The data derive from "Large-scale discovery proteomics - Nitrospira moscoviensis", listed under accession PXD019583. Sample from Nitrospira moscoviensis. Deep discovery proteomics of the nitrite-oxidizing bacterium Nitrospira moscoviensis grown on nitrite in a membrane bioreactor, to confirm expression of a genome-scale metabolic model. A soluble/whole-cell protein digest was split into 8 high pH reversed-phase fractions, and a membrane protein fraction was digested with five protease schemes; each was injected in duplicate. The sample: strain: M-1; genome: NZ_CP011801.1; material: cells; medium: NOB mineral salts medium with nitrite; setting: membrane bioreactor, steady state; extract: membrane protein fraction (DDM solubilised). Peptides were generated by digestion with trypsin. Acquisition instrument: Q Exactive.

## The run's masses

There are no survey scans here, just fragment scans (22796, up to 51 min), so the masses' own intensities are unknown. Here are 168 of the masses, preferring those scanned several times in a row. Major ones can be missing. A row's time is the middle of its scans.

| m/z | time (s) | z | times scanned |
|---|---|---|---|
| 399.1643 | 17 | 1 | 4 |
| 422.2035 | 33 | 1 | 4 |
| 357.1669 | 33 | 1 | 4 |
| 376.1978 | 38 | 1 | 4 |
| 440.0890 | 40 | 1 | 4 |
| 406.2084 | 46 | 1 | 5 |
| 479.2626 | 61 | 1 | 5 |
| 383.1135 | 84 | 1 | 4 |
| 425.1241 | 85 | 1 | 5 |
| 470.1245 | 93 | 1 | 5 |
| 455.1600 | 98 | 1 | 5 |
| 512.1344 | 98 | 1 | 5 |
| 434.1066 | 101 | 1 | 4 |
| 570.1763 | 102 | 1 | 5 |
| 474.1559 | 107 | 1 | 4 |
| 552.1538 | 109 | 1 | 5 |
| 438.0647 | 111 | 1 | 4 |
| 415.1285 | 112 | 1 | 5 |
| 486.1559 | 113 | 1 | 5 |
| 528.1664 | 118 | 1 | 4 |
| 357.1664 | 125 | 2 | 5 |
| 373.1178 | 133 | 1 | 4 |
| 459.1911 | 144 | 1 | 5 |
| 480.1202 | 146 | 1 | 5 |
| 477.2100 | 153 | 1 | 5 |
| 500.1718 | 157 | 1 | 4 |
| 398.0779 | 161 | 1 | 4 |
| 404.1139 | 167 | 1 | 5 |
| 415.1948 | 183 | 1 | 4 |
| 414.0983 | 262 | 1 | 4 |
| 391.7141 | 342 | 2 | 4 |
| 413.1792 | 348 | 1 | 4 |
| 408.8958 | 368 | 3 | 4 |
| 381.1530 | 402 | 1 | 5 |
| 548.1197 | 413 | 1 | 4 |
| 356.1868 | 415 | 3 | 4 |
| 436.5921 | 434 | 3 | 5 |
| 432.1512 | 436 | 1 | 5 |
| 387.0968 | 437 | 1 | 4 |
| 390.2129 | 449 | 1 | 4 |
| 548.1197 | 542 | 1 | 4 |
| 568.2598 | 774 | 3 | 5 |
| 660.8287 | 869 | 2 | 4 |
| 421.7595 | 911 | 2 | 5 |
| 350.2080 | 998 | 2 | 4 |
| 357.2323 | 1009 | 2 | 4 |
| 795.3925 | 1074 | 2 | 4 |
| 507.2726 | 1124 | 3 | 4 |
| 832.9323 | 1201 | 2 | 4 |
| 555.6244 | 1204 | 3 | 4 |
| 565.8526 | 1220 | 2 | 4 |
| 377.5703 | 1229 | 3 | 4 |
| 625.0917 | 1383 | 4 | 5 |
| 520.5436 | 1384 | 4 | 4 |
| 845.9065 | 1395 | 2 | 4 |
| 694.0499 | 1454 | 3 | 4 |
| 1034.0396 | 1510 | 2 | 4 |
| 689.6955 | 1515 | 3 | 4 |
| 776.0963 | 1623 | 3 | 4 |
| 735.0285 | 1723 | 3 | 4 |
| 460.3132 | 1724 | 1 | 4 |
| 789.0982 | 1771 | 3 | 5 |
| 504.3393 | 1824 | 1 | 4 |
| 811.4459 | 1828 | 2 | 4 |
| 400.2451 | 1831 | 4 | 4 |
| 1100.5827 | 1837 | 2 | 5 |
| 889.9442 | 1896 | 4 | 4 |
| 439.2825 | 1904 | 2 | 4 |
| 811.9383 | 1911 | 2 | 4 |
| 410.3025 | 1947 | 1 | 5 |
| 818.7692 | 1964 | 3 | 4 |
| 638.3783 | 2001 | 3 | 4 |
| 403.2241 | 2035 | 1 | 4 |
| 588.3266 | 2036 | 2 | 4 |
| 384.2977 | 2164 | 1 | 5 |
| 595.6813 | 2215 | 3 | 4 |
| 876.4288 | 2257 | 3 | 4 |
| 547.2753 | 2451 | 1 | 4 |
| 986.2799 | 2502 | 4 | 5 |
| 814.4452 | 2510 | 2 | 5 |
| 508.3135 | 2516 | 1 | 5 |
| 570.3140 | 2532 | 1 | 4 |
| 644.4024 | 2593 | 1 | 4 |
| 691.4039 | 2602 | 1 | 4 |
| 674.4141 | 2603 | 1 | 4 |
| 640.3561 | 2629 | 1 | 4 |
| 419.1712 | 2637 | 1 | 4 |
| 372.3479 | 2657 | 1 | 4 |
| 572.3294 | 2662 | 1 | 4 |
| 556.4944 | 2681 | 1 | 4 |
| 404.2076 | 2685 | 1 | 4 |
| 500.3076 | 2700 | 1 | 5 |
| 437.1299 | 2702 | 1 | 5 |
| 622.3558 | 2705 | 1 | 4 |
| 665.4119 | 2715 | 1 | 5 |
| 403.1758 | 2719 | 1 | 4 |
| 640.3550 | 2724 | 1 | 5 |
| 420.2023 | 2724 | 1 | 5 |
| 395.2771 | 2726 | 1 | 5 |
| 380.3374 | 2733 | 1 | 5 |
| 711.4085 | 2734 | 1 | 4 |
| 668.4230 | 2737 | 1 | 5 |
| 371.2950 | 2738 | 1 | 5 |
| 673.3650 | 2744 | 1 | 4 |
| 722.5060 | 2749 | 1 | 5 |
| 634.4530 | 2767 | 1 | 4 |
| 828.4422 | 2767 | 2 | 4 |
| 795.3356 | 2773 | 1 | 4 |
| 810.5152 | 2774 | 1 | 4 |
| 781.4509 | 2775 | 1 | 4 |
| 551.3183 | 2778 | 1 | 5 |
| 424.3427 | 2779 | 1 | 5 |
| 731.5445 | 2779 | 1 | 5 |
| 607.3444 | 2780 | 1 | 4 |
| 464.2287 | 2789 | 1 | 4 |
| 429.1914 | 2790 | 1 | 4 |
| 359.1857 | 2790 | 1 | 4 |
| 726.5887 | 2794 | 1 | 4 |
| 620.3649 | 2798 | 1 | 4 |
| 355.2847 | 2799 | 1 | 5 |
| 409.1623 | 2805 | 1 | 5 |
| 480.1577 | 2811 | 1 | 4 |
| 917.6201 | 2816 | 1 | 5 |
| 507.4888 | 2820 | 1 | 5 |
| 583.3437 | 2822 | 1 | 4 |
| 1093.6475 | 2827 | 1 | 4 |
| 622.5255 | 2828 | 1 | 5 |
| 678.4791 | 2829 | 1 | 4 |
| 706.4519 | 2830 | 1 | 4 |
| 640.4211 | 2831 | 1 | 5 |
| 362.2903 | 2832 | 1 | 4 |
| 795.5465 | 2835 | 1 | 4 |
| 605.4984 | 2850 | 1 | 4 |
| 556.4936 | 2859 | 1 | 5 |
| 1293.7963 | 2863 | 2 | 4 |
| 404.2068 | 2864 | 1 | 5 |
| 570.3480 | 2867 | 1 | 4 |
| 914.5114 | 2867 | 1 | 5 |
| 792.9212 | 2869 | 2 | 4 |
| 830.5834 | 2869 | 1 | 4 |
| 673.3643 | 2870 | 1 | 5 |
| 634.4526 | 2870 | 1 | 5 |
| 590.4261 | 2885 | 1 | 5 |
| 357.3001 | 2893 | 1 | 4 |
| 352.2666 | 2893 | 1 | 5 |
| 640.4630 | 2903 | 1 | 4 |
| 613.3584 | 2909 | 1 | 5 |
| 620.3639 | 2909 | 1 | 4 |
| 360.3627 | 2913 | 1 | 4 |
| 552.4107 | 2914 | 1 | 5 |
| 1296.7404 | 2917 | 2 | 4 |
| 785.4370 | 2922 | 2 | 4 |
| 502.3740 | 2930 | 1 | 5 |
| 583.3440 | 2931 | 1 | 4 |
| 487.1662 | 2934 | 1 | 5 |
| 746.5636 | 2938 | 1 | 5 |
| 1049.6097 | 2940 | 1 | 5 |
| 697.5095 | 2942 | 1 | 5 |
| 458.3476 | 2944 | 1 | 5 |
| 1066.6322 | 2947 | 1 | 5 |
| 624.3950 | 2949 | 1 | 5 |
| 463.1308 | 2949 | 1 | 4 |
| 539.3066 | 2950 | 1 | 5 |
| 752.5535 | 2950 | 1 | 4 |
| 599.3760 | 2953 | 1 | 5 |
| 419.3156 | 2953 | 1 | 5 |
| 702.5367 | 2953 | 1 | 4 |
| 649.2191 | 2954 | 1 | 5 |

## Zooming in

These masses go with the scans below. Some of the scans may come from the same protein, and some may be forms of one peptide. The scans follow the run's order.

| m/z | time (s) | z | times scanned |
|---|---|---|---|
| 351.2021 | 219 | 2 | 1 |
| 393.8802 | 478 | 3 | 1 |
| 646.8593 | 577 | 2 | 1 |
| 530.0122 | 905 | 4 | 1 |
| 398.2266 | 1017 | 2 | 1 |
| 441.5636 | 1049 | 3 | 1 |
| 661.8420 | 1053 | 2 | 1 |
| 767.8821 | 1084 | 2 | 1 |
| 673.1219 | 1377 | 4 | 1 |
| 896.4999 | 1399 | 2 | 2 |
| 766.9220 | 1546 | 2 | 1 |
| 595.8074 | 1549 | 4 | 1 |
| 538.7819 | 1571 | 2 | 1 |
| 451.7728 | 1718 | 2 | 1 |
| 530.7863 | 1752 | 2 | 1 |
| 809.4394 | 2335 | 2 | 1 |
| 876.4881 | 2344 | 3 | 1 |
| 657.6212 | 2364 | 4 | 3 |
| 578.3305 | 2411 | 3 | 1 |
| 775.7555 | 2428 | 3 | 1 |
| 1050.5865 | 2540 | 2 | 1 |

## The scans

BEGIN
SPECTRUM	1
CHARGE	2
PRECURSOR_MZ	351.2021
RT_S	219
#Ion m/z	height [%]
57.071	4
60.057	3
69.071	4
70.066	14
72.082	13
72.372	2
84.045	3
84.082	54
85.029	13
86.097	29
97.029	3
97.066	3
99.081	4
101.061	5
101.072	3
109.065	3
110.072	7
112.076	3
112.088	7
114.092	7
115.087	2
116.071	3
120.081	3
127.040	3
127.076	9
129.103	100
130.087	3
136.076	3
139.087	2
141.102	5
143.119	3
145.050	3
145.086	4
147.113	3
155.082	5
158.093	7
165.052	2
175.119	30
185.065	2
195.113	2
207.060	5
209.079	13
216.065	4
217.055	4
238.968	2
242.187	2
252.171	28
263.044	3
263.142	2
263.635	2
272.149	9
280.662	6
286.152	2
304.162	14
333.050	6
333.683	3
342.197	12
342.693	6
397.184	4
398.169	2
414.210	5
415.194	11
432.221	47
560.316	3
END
Rank 1: none found

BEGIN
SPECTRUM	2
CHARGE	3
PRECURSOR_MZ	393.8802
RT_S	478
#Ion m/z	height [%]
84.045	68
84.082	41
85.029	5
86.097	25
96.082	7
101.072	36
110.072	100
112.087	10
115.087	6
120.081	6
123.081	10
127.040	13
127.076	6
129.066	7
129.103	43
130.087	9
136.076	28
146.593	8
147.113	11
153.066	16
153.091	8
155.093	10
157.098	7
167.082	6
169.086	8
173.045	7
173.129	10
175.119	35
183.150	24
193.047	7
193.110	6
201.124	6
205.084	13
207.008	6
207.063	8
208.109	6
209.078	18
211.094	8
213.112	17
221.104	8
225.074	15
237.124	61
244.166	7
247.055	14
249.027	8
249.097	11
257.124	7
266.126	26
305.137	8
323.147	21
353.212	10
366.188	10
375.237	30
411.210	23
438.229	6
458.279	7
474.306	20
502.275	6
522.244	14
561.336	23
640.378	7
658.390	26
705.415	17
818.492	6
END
Rank 1: HQGAQPSVTVR
Confidence in the match: 0.99
Runners-up: nothing close
Annotated peaks: imm. Q-NH3 at 84.045; imm. Q at 101.072; imm. H at 110.072; imm. R-NH3 at 112.087; y1+ at 175.119; b2-NH3+ at 249.097; internal QGA at 257.124; b2+ at 266.126; b3-H2O+ at 305.137; b3+ at 323.147; y3+ at 375.237; y4+ at 474.306; b5+ at 522.244; y5+ at 561.336; y6-H2O+ at 640.378; y6+ at 658.390

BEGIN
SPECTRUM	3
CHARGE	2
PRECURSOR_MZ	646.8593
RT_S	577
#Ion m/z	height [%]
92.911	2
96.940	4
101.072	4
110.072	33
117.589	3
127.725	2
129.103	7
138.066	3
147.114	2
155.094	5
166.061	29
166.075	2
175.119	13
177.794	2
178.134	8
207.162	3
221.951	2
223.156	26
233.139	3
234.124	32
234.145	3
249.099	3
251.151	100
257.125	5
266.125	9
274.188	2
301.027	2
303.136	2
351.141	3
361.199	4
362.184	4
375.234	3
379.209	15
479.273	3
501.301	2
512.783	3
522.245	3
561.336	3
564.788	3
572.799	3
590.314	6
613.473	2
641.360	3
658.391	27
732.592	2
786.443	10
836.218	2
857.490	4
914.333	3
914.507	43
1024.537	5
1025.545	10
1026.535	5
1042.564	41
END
Against scan 2, this peptide measures about 113.09 Da heavier. Shared peaks include that scan's y1+, y3+, y5+ and y6+. Shifted by that mass: scan 2's b2+ to 379.209 (b3+ here).
Rank 1: LHQGAQPSVTVR
Confidence in the match: 0.99
Runners-up: nothing close
Annotated peaks: imm. Q at 101.072; imm. H at 110.072; y1+ at 175.119; a2+ at 223.156; b2-H2O+ at 233.139; b2+ at 251.151; internal QGA at 257.125; internal HQ at 266.125; y2+ at 274.188; b3-H2O+ at 361.199; b3-NH3+ at 362.184; y3+ at 375.234; b3+ at 379.209; y10-H2O++ at 512.783; y5+ at 561.336; y11++ at 590.314; y6-NH3+ at 641.360; y6+ at 658.391; y7+ at 786.443; y8+ at 857.490; y9+ at 914.507; y10-NH3+ at 1025.545; y10+ at 1042.564

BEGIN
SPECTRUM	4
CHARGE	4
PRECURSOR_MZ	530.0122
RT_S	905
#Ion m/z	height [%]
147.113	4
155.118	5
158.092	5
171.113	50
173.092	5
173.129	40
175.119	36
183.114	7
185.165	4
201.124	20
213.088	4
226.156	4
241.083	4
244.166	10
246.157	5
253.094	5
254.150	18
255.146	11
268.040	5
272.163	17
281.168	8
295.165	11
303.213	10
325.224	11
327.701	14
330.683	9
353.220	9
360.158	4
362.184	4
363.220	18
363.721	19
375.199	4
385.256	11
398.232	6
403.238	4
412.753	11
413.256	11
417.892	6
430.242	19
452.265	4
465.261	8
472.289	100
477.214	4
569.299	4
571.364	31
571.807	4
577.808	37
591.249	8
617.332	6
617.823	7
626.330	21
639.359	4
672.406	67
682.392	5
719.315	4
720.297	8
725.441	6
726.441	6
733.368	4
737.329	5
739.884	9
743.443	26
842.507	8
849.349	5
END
Rank 1: QLHDGGEEPPFDRHVVER
Confidence in the match: 0.90
Runners-up: nothing close
Annotated peaks: y1-NH3+ at 158.092; y1+ at 175.119; b7-H2O++ at 360.158; b3-NH3+ at 362.184; y6++ at 398.232; y3+ at 403.238; y10+++ at 417.892; b4-NH3+ at 477.214; y9-NH3++ at 569.299; y9++ at 577.808; b6-NH3+ at 591.249; y10-H2O++ at 617.332; y10-NH3++ at 617.823; y10++ at 626.330; y5+ at 639.359; b7-H2O+ at 719.315; b7-NH3+ at 720.297; b7+ at 737.329; b8-NH3+ at 849.349

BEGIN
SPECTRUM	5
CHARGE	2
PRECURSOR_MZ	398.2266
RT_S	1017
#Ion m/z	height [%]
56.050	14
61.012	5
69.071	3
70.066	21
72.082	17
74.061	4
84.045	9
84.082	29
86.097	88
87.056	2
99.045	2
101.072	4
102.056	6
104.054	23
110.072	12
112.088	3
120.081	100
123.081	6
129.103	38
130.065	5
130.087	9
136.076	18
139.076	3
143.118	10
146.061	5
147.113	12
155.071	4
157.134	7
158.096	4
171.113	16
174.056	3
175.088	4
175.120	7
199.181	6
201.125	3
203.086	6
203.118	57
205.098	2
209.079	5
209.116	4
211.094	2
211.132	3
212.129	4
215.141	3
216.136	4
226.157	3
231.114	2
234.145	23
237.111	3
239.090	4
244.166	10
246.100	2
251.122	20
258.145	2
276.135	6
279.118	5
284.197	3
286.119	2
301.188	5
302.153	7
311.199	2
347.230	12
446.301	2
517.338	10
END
Rank 1: FMAVLSK
Confidence in the match: 0.99
Runners-up: nothing close
Annotated peaks: imm. V at 72.082; imm. K-NH3 at 84.082; imm. L/I at 86.097; imm. M at 104.054; imm. F at 120.081; y1-H2O+ at 129.103; y1-NH3+ at 130.087; internal AV-CO at 143.118; y1+ at 147.113; internal AV at 171.113; internal LS at 201.125; internal MA at 203.086; y4-NH3++ at 215.141; y2-H2O+ at 216.136; y2+ at 234.145; a2+ at 251.122; b2+ at 279.118; internal AVL at 284.197; internal MAV at 302.153; y3+ at 347.230; y4+ at 446.301; y5+ at 517.338

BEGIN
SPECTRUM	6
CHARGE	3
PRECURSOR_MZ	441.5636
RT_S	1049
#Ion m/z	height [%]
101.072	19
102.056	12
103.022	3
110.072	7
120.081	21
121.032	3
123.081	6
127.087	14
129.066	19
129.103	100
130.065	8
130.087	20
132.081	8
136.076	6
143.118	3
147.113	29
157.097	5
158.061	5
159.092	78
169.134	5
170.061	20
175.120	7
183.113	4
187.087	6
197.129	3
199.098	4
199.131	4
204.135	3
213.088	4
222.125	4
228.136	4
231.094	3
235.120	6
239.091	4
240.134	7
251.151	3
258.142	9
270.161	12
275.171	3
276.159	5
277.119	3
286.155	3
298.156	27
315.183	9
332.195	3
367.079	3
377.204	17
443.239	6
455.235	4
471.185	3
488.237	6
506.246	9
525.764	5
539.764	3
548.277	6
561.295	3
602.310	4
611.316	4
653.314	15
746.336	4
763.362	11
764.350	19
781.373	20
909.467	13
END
Rank 1: AGVWKQFETEK
Confidence in the match: 0.99
Runners-up: nothing close
Annotated peaks: a2+ at 101.072; imm. E at 102.056; imm. F at 120.081; b2+ at 129.066; y1-H2O+ at 129.103; y1-NH3+ at 130.087; y1+ at 147.113; internal GV at 157.097; imm. W at 159.092; b3+ at 228.136; y2-H2O+ at 258.142; y2+ at 276.159; internal FE at 277.119; internal VW at 286.155; internal WK at 315.183; y3+ at 377.204; internal WKQ at 443.239; y7++ at 455.235; y4-H2O+ at 488.237; y4+ at 506.246; y8-NH3++ at 539.764; y8++ at 548.277; y5+ at 653.314; y6-H2O+ at 763.362; y6-NH3+ at 764.350; y6+ at 781.373; y7+ at 909.467

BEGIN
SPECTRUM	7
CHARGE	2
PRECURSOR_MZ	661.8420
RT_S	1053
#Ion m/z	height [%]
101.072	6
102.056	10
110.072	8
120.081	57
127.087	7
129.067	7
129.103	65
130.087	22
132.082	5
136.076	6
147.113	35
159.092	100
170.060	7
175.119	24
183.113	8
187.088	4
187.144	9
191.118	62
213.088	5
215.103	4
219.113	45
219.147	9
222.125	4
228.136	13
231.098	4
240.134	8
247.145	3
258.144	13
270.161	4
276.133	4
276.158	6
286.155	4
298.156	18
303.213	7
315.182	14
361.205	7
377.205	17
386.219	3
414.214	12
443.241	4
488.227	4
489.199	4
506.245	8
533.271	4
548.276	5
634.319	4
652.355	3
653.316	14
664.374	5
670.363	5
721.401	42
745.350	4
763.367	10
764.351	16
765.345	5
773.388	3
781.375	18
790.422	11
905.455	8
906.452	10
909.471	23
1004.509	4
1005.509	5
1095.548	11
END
The same neutral mass as scan 6, in a different charge state and at about the same time. Recurring here: that scan's y1+, y2+, y3+, y4+, y5+, y6+, y7+ and y8++.
Rank 1: AGVWKQFETEK
Confidence in the match: 0.99
Runners-up: nothing close
Annotated peaks: a2+ at 101.072; imm. E at 102.056; imm. F at 120.081; b2+ at 129.067; y1-H2O+ at 129.103; y1-NH3+ at 130.087; y1+ at 147.113; imm. W at 159.092; internal ET-H2O at 213.088; b3+ at 228.136; internal ET at 231.098; y2-H2O+ at 258.144; internal QF at 276.133; y2+ at 276.158; internal VW at 286.155; internal WK at 315.182; y3+ at 377.205; a4+ at 386.219; b4+ at 414.214; internal WKQ at 443.241; y4+ at 506.245; internal KQFE at 533.271; y8++ at 548.276; b6-H2O+ at 652.355; y5+ at 653.316; b6+ at 670.363; y6-H2O+ at 763.367; y6-NH3+ at 764.351; y6+ at 781.375; y7+ at 909.471; y8+ at 1095.548

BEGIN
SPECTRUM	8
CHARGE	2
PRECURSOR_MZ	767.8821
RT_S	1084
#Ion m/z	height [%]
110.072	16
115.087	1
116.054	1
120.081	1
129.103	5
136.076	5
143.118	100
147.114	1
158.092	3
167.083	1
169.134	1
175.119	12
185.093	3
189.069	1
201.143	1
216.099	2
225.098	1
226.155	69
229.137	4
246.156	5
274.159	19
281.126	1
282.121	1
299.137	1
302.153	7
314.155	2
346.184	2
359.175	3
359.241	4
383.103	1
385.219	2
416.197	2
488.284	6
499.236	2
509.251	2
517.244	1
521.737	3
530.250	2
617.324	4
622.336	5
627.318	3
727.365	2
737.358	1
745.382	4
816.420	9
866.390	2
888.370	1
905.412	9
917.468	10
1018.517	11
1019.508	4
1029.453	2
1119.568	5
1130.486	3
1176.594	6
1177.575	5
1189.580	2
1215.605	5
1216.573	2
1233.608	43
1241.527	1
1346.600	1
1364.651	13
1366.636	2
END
Rank 1: unassigned

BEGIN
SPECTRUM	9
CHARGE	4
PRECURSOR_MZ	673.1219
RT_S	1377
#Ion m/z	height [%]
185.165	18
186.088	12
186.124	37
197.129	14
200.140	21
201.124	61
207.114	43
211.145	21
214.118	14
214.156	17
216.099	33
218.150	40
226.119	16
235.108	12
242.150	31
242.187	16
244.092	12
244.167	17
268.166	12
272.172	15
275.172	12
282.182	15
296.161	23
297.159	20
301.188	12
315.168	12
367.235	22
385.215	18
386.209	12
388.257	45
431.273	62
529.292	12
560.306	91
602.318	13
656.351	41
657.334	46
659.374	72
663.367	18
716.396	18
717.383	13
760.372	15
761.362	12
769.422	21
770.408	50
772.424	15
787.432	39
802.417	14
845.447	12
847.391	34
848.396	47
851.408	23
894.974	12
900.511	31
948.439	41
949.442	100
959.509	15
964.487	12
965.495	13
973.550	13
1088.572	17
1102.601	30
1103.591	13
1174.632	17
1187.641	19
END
Rank 1: none found

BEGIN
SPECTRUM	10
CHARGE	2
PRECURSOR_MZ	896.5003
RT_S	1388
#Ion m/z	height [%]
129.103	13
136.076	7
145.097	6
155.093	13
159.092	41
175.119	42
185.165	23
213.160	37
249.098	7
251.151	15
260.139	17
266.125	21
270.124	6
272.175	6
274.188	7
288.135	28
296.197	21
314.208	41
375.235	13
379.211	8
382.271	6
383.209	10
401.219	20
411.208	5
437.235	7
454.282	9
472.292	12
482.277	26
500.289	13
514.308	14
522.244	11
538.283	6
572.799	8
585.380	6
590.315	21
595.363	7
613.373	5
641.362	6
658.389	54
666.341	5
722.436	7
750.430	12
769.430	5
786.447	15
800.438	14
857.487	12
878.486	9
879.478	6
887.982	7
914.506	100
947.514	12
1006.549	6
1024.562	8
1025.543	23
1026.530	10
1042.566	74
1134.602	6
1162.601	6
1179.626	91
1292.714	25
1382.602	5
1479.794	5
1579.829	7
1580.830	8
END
Against scan 3, the neutral mass is about 499.28 Da heavier. Recurring here: scan 3's y2+, y3+, y6+, y7+, y8+, y9+, y10+ and y11++. Shifted by that mass: scan 3's b2+ to 750.430 (b6+ here), b3+ to 878.486 (b7+ here).
Rank 1: VLTWLHQGAQPSVTVR
Confidence in the match: 0.99
Runners-up: nothing close
Annotated peaks: imm. W at 159.092; y1+ at 175.119; a2+ at 185.165; b2+ at 213.160; internal LH at 251.151; internal TW-CO at 260.139; internal HQ at 266.125; internal TW-H2O at 270.124; y2+ at 274.188; internal TW at 288.135; b3-H2O+ at 296.197; b3+ at 314.208; y3+ at 375.235; internal LHQ at 379.211; internal LTW-H2O at 383.209; internal LTW at 401.219; a4+ at 472.292; b4-H2O+ at 482.277; b4+ at 500.289; a5+ at 585.380; y11++ at 590.315; b5-H2O+ at 595.363; b5+ at 613.373; y6-NH3+ at 641.362; y6+ at 658.389; a6+ at 722.436; b6+ at 750.430; y7+ at 786.447; b15-H2O++ at 800.438; y8+ at 857.487; b7+ at 878.486; p-NH3++ at 887.982; y9+ at 914.506; b9+ at 1006.549; y10-H2O+ at 1024.562; y10-NH3+ at 1025.543; y10+ at 1042.566; b10+ at 1134.602; y11-NH3+ at 1162.601; y11+ at 1179.626; y12+ at 1292.714; y14+ at 1579.829; y14+ isotope at 1580.830

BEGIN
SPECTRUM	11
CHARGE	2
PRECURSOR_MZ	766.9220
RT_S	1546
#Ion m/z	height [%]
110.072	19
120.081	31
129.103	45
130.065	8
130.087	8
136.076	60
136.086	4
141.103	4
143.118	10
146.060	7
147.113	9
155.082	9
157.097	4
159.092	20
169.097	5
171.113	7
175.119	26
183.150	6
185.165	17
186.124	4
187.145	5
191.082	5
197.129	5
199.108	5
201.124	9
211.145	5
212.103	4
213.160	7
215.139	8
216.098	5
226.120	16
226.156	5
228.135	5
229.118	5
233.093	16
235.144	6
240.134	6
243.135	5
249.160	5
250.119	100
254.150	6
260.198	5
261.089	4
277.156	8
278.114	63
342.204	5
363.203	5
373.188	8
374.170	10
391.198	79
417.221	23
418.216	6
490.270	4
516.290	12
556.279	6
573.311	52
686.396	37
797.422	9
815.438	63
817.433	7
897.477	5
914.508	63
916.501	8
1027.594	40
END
Rank 1: not identified

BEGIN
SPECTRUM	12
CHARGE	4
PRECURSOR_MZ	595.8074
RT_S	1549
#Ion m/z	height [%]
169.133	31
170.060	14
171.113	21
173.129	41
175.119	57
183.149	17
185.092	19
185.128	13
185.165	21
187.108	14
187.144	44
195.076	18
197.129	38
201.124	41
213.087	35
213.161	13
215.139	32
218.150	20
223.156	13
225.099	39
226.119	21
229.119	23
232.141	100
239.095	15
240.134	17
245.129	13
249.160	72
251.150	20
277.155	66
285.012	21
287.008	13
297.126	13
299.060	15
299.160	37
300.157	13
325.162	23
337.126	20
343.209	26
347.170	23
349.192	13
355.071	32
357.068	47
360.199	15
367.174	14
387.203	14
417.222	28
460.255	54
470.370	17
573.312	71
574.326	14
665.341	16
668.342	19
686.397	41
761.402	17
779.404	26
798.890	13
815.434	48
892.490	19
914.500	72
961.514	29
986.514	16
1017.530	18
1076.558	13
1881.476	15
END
Rank 1: ETVSHTLGQFRDEGLIHIDGR
Confidence in the match: 0.90
Runners-up: nothing close
Annotated peaks: y1+ at 175.119; b2-H2O+ at 213.087; y2+ at 232.141; y5++ at 299.160; y3+ at 347.170; y4+ at 460.255; b18++ at 1017.530

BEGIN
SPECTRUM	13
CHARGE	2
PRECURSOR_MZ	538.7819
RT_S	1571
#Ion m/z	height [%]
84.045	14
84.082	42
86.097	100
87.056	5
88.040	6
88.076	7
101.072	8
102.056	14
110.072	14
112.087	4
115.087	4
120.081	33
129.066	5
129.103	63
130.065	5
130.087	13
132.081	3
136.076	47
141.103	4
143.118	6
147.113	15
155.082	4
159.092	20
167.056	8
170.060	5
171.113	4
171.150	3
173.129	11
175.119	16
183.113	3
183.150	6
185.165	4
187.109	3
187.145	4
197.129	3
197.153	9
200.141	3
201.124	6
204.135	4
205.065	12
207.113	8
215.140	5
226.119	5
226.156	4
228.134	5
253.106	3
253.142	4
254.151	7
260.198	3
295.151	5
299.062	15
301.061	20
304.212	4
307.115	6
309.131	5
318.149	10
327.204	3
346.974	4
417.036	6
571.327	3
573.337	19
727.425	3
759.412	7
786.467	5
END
Rank 1: M[Oxidation]GLWPSLTR
Confidence in the match: 0.95
Runners-up: nothing close
Annotated peaks: imm. L/I at 86.097; imm. R-NH3 at 112.087; imm. W at 159.092; y1+ at 175.119; b2+ at 205.065; b3-CH4SO+ at 254.151; b3+ at 318.149; y5+ at 573.337; y6+ at 759.412

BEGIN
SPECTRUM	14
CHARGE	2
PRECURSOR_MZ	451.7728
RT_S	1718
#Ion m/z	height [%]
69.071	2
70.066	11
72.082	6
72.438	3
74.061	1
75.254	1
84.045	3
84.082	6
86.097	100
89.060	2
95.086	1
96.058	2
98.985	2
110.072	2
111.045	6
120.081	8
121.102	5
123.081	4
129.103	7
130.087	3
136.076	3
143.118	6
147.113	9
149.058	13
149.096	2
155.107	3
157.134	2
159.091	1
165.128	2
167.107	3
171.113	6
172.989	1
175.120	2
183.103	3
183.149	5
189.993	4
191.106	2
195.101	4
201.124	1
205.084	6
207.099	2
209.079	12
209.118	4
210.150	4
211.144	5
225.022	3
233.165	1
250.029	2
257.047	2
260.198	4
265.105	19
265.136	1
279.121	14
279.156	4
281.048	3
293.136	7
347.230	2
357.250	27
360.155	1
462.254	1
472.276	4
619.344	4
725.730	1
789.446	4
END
Rank 1: LGIFDPLK
Confidence in the match: 0.99
Runners-up: nothing close
Annotated peaks: imm. P at 70.066; imm. K-NH3 at 84.082; imm. L/I at 86.097; imm. F at 120.081; y1-H2O+ at 129.103; y1-NH3+ at 130.087; a2+ at 143.118; y1+ at 147.113; b2+ at 171.113; internal PL-CO at 183.149; internal PL at 211.144; y2+ at 260.198; y3+ at 357.250; internal FDP at 360.155; y4+ at 472.276; y5+ at 619.344; y7+ at 789.446

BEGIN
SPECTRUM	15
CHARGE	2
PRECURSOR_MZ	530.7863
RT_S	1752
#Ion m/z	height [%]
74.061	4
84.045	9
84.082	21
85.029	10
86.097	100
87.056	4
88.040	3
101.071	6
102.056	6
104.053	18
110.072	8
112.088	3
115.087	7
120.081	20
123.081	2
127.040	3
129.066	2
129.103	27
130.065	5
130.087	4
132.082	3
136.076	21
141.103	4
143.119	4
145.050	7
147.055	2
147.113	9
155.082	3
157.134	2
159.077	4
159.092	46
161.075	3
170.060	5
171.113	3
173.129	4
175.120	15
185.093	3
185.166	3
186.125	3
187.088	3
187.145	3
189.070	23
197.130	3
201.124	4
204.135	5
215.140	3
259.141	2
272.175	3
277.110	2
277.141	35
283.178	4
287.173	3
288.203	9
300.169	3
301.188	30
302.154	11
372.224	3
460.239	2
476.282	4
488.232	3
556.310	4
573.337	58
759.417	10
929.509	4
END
Compared with scan 13, the neutral mass is about 15.99 Da lighter. The peaks in common include scan 13's y1+, y5+ and y6+. Moved by the same mass: scan 13's b2+ to 189.070, b3+ to 302.154.
Rank 1: MGLWPSLTR
Confidence in the match: 0.99
Runners-up: nothing close
Annotated peaks: imm. T at 74.061; imm. L/I at 86.097; imm. M at 104.053; imm. R-NH3 at 112.088; internal GL-CO at 143.119; imm. W at 159.092; a2+ at 161.075; internal GL at 171.113; internal SL-CO at 173.129; y1+ at 175.120; internal PS at 185.093; internal LT-CO at 187.145; b2+ at 189.070; internal LT-H2O at 197.130; internal SL at 201.124; internal LT at 215.140; y2-NH3+ at 259.141; y5++ at 287.173; b3+ at 302.154; y3-NH3+ at 372.224; a4+ at 460.239; y4+ at 476.282; b4+ at 488.232; y5-NH3+ at 556.310; y5+ at 573.337; y6+ at 759.417

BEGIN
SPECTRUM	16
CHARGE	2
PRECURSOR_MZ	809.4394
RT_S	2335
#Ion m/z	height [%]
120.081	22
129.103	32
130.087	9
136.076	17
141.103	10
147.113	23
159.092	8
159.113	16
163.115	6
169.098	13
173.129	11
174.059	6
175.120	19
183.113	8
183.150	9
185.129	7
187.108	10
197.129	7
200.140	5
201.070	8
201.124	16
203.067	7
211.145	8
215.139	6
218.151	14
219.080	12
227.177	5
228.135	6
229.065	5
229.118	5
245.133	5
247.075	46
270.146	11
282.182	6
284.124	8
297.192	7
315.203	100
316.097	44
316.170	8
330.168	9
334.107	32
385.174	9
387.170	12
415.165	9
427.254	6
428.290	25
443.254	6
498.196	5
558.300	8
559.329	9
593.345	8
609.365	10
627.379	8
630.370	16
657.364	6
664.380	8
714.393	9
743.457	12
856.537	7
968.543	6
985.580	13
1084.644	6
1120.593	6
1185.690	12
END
Rank 1: MDSVTVELLAMLPAK
Confidence in the match: 0.99
Runners-up: nothing close
Annotated peaks: y1-H2O+ at 129.103; y1-NH3+ at 130.087; internal PA-CO at 141.103; y1+ at 147.113; internal SV-CO at 159.113; internal PA at 169.098; internal LP-CO at 183.150; internal LA at 185.129; internal SV at 187.108; y2-H2O+ at 200.140; y2-NH3+ at 201.124; internal DS at 203.067; internal LP at 211.145; y2+ at 218.151; a2+ at 219.080; internal LL at 227.177; b2-H2O+ at 229.065; internal VE at 229.118; internal ML at 245.133; b2+ at 247.075; internal LPA at 282.182; y3-H2O+ at 297.192; y3+ at 315.203; b3-H2O+ at 316.097; internal LAM at 316.170; internal TVE at 330.168; b3+ at 334.107; b4-H2O+ at 415.165; internal ELLA at 427.254; y4+ at 428.290; internal TVEL at 443.254; y5+ at 559.329; y11++ at 593.345; y6+ at 630.370; y7+ at 743.457; y8+ at 856.537; y9-NH3+ at 968.543; y9+ at 985.580; y10+ at 1084.644; y11+ at 1185.690

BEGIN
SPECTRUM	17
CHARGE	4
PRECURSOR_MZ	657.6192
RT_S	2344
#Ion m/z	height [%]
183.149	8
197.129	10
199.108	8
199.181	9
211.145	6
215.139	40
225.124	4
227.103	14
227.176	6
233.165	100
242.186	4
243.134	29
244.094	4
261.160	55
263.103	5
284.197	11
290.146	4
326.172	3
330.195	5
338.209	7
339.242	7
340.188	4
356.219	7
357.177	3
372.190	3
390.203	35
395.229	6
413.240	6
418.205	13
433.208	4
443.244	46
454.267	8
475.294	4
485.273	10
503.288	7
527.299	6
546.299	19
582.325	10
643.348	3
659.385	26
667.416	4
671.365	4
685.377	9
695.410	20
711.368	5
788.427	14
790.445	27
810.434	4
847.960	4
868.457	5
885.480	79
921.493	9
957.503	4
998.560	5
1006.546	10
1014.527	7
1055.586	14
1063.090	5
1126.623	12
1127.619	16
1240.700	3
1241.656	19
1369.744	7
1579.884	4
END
Rank 1: FLEILGIFDPLKDAGLPELKQDR
Confidence in the match: 0.99
Runners-up: nothing close
Annotated peaks: internal PL-CO at 183.149; internal PE-CO at 199.108; internal IL-CO at 199.181; internal PL at 211.145; internal LE-CO at 215.139; internal LE-H2O at 225.124; internal PE at 227.103; internal IL at 227.176; a2+ at 233.165; internal LK at 242.186; internal LE at 243.134; internal QD at 244.094; b2+ at 261.160; internal FD at 263.103; internal ILG at 284.197; y2+ at 290.146; internal DPL at 326.172; y5++ at 330.195; internal LEI-H2O at 338.209; internal PLK at 339.242; internal LPE at 340.188; internal LEI at 356.219; internal DAGL at 357.177; b3-H2O+ at 372.190; b3+ at 390.203; internal EILG at 413.240; y3+ at 418.205; internal GIFD at 433.208; y7++ at 443.244; internal DPLK at 454.267; a4+ at 475.294; b4-H2O+ at 485.273; b4+ at 503.288; y14+++ at 527.299; y4+ at 546.299; internal PLKDAG at 582.325; y5+ at 659.385; y18+++ at 671.365; y12++ at 685.377; internal PELKQD at 711.368; y6+ at 788.427; y14++ at 790.445; y15++ at 847.960; y7-NH3+ at 868.457; y7+ at 885.480; y16++ at 921.493; y8+ at 998.560; y18++ at 1006.546; y9+ at 1055.586; y19++ at 1063.090; y10+ at 1126.623; b10-H2O+ at 1127.619; y22++ at 1240.700; y11+ at 1241.656; y12+ at 1369.744; y14+ at 1579.884

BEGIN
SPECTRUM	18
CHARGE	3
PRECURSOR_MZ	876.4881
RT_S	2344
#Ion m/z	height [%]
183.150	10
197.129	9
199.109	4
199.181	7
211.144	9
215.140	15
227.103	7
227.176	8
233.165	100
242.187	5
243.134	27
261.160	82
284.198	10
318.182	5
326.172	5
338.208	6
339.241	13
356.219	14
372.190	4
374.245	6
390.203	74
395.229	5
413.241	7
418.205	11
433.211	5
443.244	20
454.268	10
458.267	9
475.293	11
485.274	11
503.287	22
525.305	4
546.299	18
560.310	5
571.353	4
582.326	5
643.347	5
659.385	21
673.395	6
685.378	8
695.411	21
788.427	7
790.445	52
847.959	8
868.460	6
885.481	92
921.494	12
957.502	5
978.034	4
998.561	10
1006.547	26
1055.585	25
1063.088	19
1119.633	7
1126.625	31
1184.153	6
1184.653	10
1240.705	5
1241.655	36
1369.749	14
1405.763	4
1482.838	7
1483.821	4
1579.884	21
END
The same neutral mass as scan 17, at another charge and at about the same time. The peaks in common include that scan's y12++, y14+, y14++, y15++, y16++, y18++, y19++ and y22++.
Rank 1: FLEILGIFDPLKDAGLPELKQDR
Confidence in the match: 0.99
Runners-up: nothing close
Annotated peaks: internal PL-CO at 183.150; internal PE-CO at 199.109; internal IL-CO at 199.181; internal PL at 211.144; internal LE-CO at 215.140; internal PE at 227.103; internal IL at 227.176; a2+ at 233.165; internal LK at 242.187; internal LE at 243.134; b2+ at 261.160; internal ILG at 284.198; internal GIF at 318.182; internal DPL at 326.172; internal LEI-H2O at 338.208; internal PLK at 339.241; internal LEI at 356.219; b3-H2O+ at 372.190; b3+ at 390.203; internal EILG at 413.241; y3+ at 418.205; internal GIFD at 433.211; y7++ at 443.244; internal DPLK at 454.268; a4+ at 475.293; b4-H2O+ at 485.274; b4+ at 503.287; internal PLKDA at 525.305; y4+ at 546.299; internal PLKDAG at 582.326; y5+ at 659.385; b6+ at 673.395; y12++ at 685.378; y6+ at 788.427; y14++ at 790.445; y15++ at 847.959; y7-NH3+ at 868.460; y7+ at 885.481; y16++ at 921.494; y17++ at 978.034; y8+ at 998.561; y18++ at 1006.547; y9+ at 1055.585; y19++ at 1063.088; y20++ at 1119.633; y10+ at 1126.625; y21++ at 1184.153; y21++ isotope at 1184.653; y22++ at 1240.705; y11+ at 1241.655; y12+ at 1369.749; y13+ at 1482.838; b13-H2O+ at 1483.821; y14+ at 1579.884

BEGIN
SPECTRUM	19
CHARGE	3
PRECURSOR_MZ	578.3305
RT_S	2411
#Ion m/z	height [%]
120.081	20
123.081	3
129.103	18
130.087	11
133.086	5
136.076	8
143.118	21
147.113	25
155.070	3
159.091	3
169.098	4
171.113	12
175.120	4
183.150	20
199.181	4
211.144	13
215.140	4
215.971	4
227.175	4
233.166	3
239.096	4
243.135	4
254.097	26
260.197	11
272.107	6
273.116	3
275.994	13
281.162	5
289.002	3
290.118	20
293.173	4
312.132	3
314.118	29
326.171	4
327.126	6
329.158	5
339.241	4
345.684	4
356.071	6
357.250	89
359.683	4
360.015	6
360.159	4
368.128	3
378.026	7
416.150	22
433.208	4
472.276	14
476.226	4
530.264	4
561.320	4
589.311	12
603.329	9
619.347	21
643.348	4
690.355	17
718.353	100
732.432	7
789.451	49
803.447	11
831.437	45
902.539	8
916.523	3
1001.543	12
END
Relative to scan 14, this peptide measures about 830.44 Da heavier. Recurring here: that scan's y1+, y2+, y3+, y4+, y5+ and y7+. Moved by the same mass: scan 14's b2+ to 1001.543 (b9+ here).
Rank 1: DGRFLEILGIFDPLK
Confidence in the match: 0.99
Runners-up: nothing close
Annotated peaks: imm. F at 120.081; y1-H2O+ at 129.103; y1-NH3+ at 130.087; internal LG-CO at 143.118; y1+ at 147.113; internal LG at 171.113; internal PL-CO at 183.150; internal IL-CO at 199.181; internal PL at 211.144; internal LE-CO at 215.140; internal IL at 227.175; internal LE at 243.135; y2+ at 260.197; b3-NH3+ at 312.132; internal DPL at 326.171; b3+ at 329.158; y3-H2O+ at 339.241; y3+ at 357.250; b6++ at 359.683; internal FDP at 360.159; internal GIFD at 433.208; y4+ at 472.276; b4+ at 476.226; b5+ at 589.311; y5+ at 619.347; a6+ at 690.355; b6+ at 718.353; y6+ at 732.432; y7+ at 789.451; a7+ at 803.447; b7+ at 831.437; y8+ at 902.539; b9+ at 1001.543

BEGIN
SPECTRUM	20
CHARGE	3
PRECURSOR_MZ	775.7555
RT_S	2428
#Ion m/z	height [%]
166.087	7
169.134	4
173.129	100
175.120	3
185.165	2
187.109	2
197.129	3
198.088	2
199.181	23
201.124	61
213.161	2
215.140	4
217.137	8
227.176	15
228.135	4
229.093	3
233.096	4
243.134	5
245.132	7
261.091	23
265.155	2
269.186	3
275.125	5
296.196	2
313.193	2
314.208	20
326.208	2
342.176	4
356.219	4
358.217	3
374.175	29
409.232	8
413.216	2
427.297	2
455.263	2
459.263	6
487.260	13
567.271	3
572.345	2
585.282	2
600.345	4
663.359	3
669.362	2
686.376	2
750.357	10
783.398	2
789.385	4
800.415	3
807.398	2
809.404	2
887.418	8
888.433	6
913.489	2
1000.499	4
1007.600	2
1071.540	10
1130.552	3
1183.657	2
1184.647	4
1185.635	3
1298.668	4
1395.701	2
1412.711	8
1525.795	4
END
Rank 1: no reliable match

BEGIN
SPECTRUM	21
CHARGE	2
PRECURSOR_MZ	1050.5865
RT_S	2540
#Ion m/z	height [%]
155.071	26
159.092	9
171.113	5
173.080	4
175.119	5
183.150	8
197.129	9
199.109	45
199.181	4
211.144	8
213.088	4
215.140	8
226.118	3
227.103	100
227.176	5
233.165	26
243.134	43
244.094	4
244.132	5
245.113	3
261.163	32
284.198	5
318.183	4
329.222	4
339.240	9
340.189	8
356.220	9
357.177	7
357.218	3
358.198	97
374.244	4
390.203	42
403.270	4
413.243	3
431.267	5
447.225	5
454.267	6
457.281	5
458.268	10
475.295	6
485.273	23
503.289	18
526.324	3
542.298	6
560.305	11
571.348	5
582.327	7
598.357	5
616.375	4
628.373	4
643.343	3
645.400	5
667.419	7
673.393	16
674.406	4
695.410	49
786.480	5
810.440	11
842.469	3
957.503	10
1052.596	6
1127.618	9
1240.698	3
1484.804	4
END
Compared with scan 18, the neutral mass is about 527.28 Da lighter. The peaks in common include scan 18's b2+, b3+, b4+ and b6+. Moved by the same mass: scan 18's y7+ to 358.198 (y3+ here), y12+ to 842.469 (y8+ here), y14+ to 1052.596 (y10+ here).
Rank 1: FLEILGIFDPLKDAGLPEL
Confidence in the match: 0.99
Runners-up: nothing close
Annotated peaks: internal LG at 171.113; internal PL-CO at 183.150; internal PE-CO at 199.109; internal IL-CO at 199.181; internal PL at 211.144; internal DP at 213.088; internal PE at 227.103; internal IL at 227.176; a2+ at 233.165; y2-H2O+ at 243.134; internal DAG at 244.094; internal KD at 244.132; b2+ at 261.163; internal ILG at 284.198; internal GIF at 318.183; internal PLK at 339.240; y3-H2O+ at 340.189; internal LEI at 356.220; internal DAGL at 357.177; y3+ at 358.198; b3+ at 390.203; internal EILG at 413.243; internal LGIF at 431.267; internal DPLK at 454.267; a4+ at 475.295; b4-H2O+ at 485.273; b4+ at 503.289; internal PLKDAG at 582.327; b5-H2O+ at 598.357; b5+ at 616.375; a6+ at 645.400; b6+ at 673.393; b7+ at 786.480; y8+ at 842.469; y10+ at 1052.596; b10-H2O+ at 1127.618; b11-H2O+ at 1240.698; y14+ at 1484.804

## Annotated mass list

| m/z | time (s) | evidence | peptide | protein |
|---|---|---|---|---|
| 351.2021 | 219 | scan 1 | unlabelled | - |
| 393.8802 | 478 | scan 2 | HQGAQPSVTVR | rpsP |
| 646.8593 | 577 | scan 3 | LHQGAQPSVTVR | rpsP |
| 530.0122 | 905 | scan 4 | QLHDGGEEPPFDRHVVER | tolQ |
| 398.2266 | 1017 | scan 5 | FMAVLSK | tolQ |
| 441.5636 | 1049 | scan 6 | AGVWKQFETEK | rpsP |
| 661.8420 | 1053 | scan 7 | AGVWKQFETEK | rpsP |
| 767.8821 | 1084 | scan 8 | unlabelled | - |
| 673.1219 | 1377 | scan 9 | unlabelled | - |
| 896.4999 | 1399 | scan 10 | VLTWLHQGAQPSVTVR | rpsP |
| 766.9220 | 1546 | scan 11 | unlabelled | - |
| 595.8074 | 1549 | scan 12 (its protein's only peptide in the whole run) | ETVSHTLGQFRDEGLIHIDGR | Transcriptional regulator (A0A0K2GHS5) (rests on one peptide) |
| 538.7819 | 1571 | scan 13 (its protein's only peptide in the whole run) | M[Oxidation]GLWPSLTR | Uncharacterized protein (A0A0K2GH16) (rests on one peptide) |
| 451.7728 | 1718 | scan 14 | LGIFDPLK | rpsP |
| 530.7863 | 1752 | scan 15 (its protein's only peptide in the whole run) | MGLWPSLTR | Uncharacterized protein (A0A0K2GH16) (rests on one peptide) |
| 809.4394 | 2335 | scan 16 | MDSVTVELLAMLPAK | tolQ |
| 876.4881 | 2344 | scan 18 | FLEILGIFDPLKDAGLPELKQDR | rpsP |
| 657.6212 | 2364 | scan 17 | FLEILGIFDPLKDAGLPELKQDR | rpsP |
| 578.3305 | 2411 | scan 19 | DGRFLEILGIFDPLK | rpsP |
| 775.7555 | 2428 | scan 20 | unlabelled | - |
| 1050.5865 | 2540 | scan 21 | FLEILGIFDPLKDAGLPEL | rpsP |

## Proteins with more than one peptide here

- Scans 2, 3, 6, 7, 10, 14, 17, 18, 19 and 21: 8 peptides of Small ribosomal subunit protein bS16 (rpsP, A0A0K2GGK0). These scans cover residues 30-71 and 77-87 of its 96 residues.
- Scans 4, 5 and 16: 3 peptides of Protein TolQ (tolQ, A0A0K2GHI7). These scans cover residues 52-58, 94-111 and 207-221 of its 231 residues.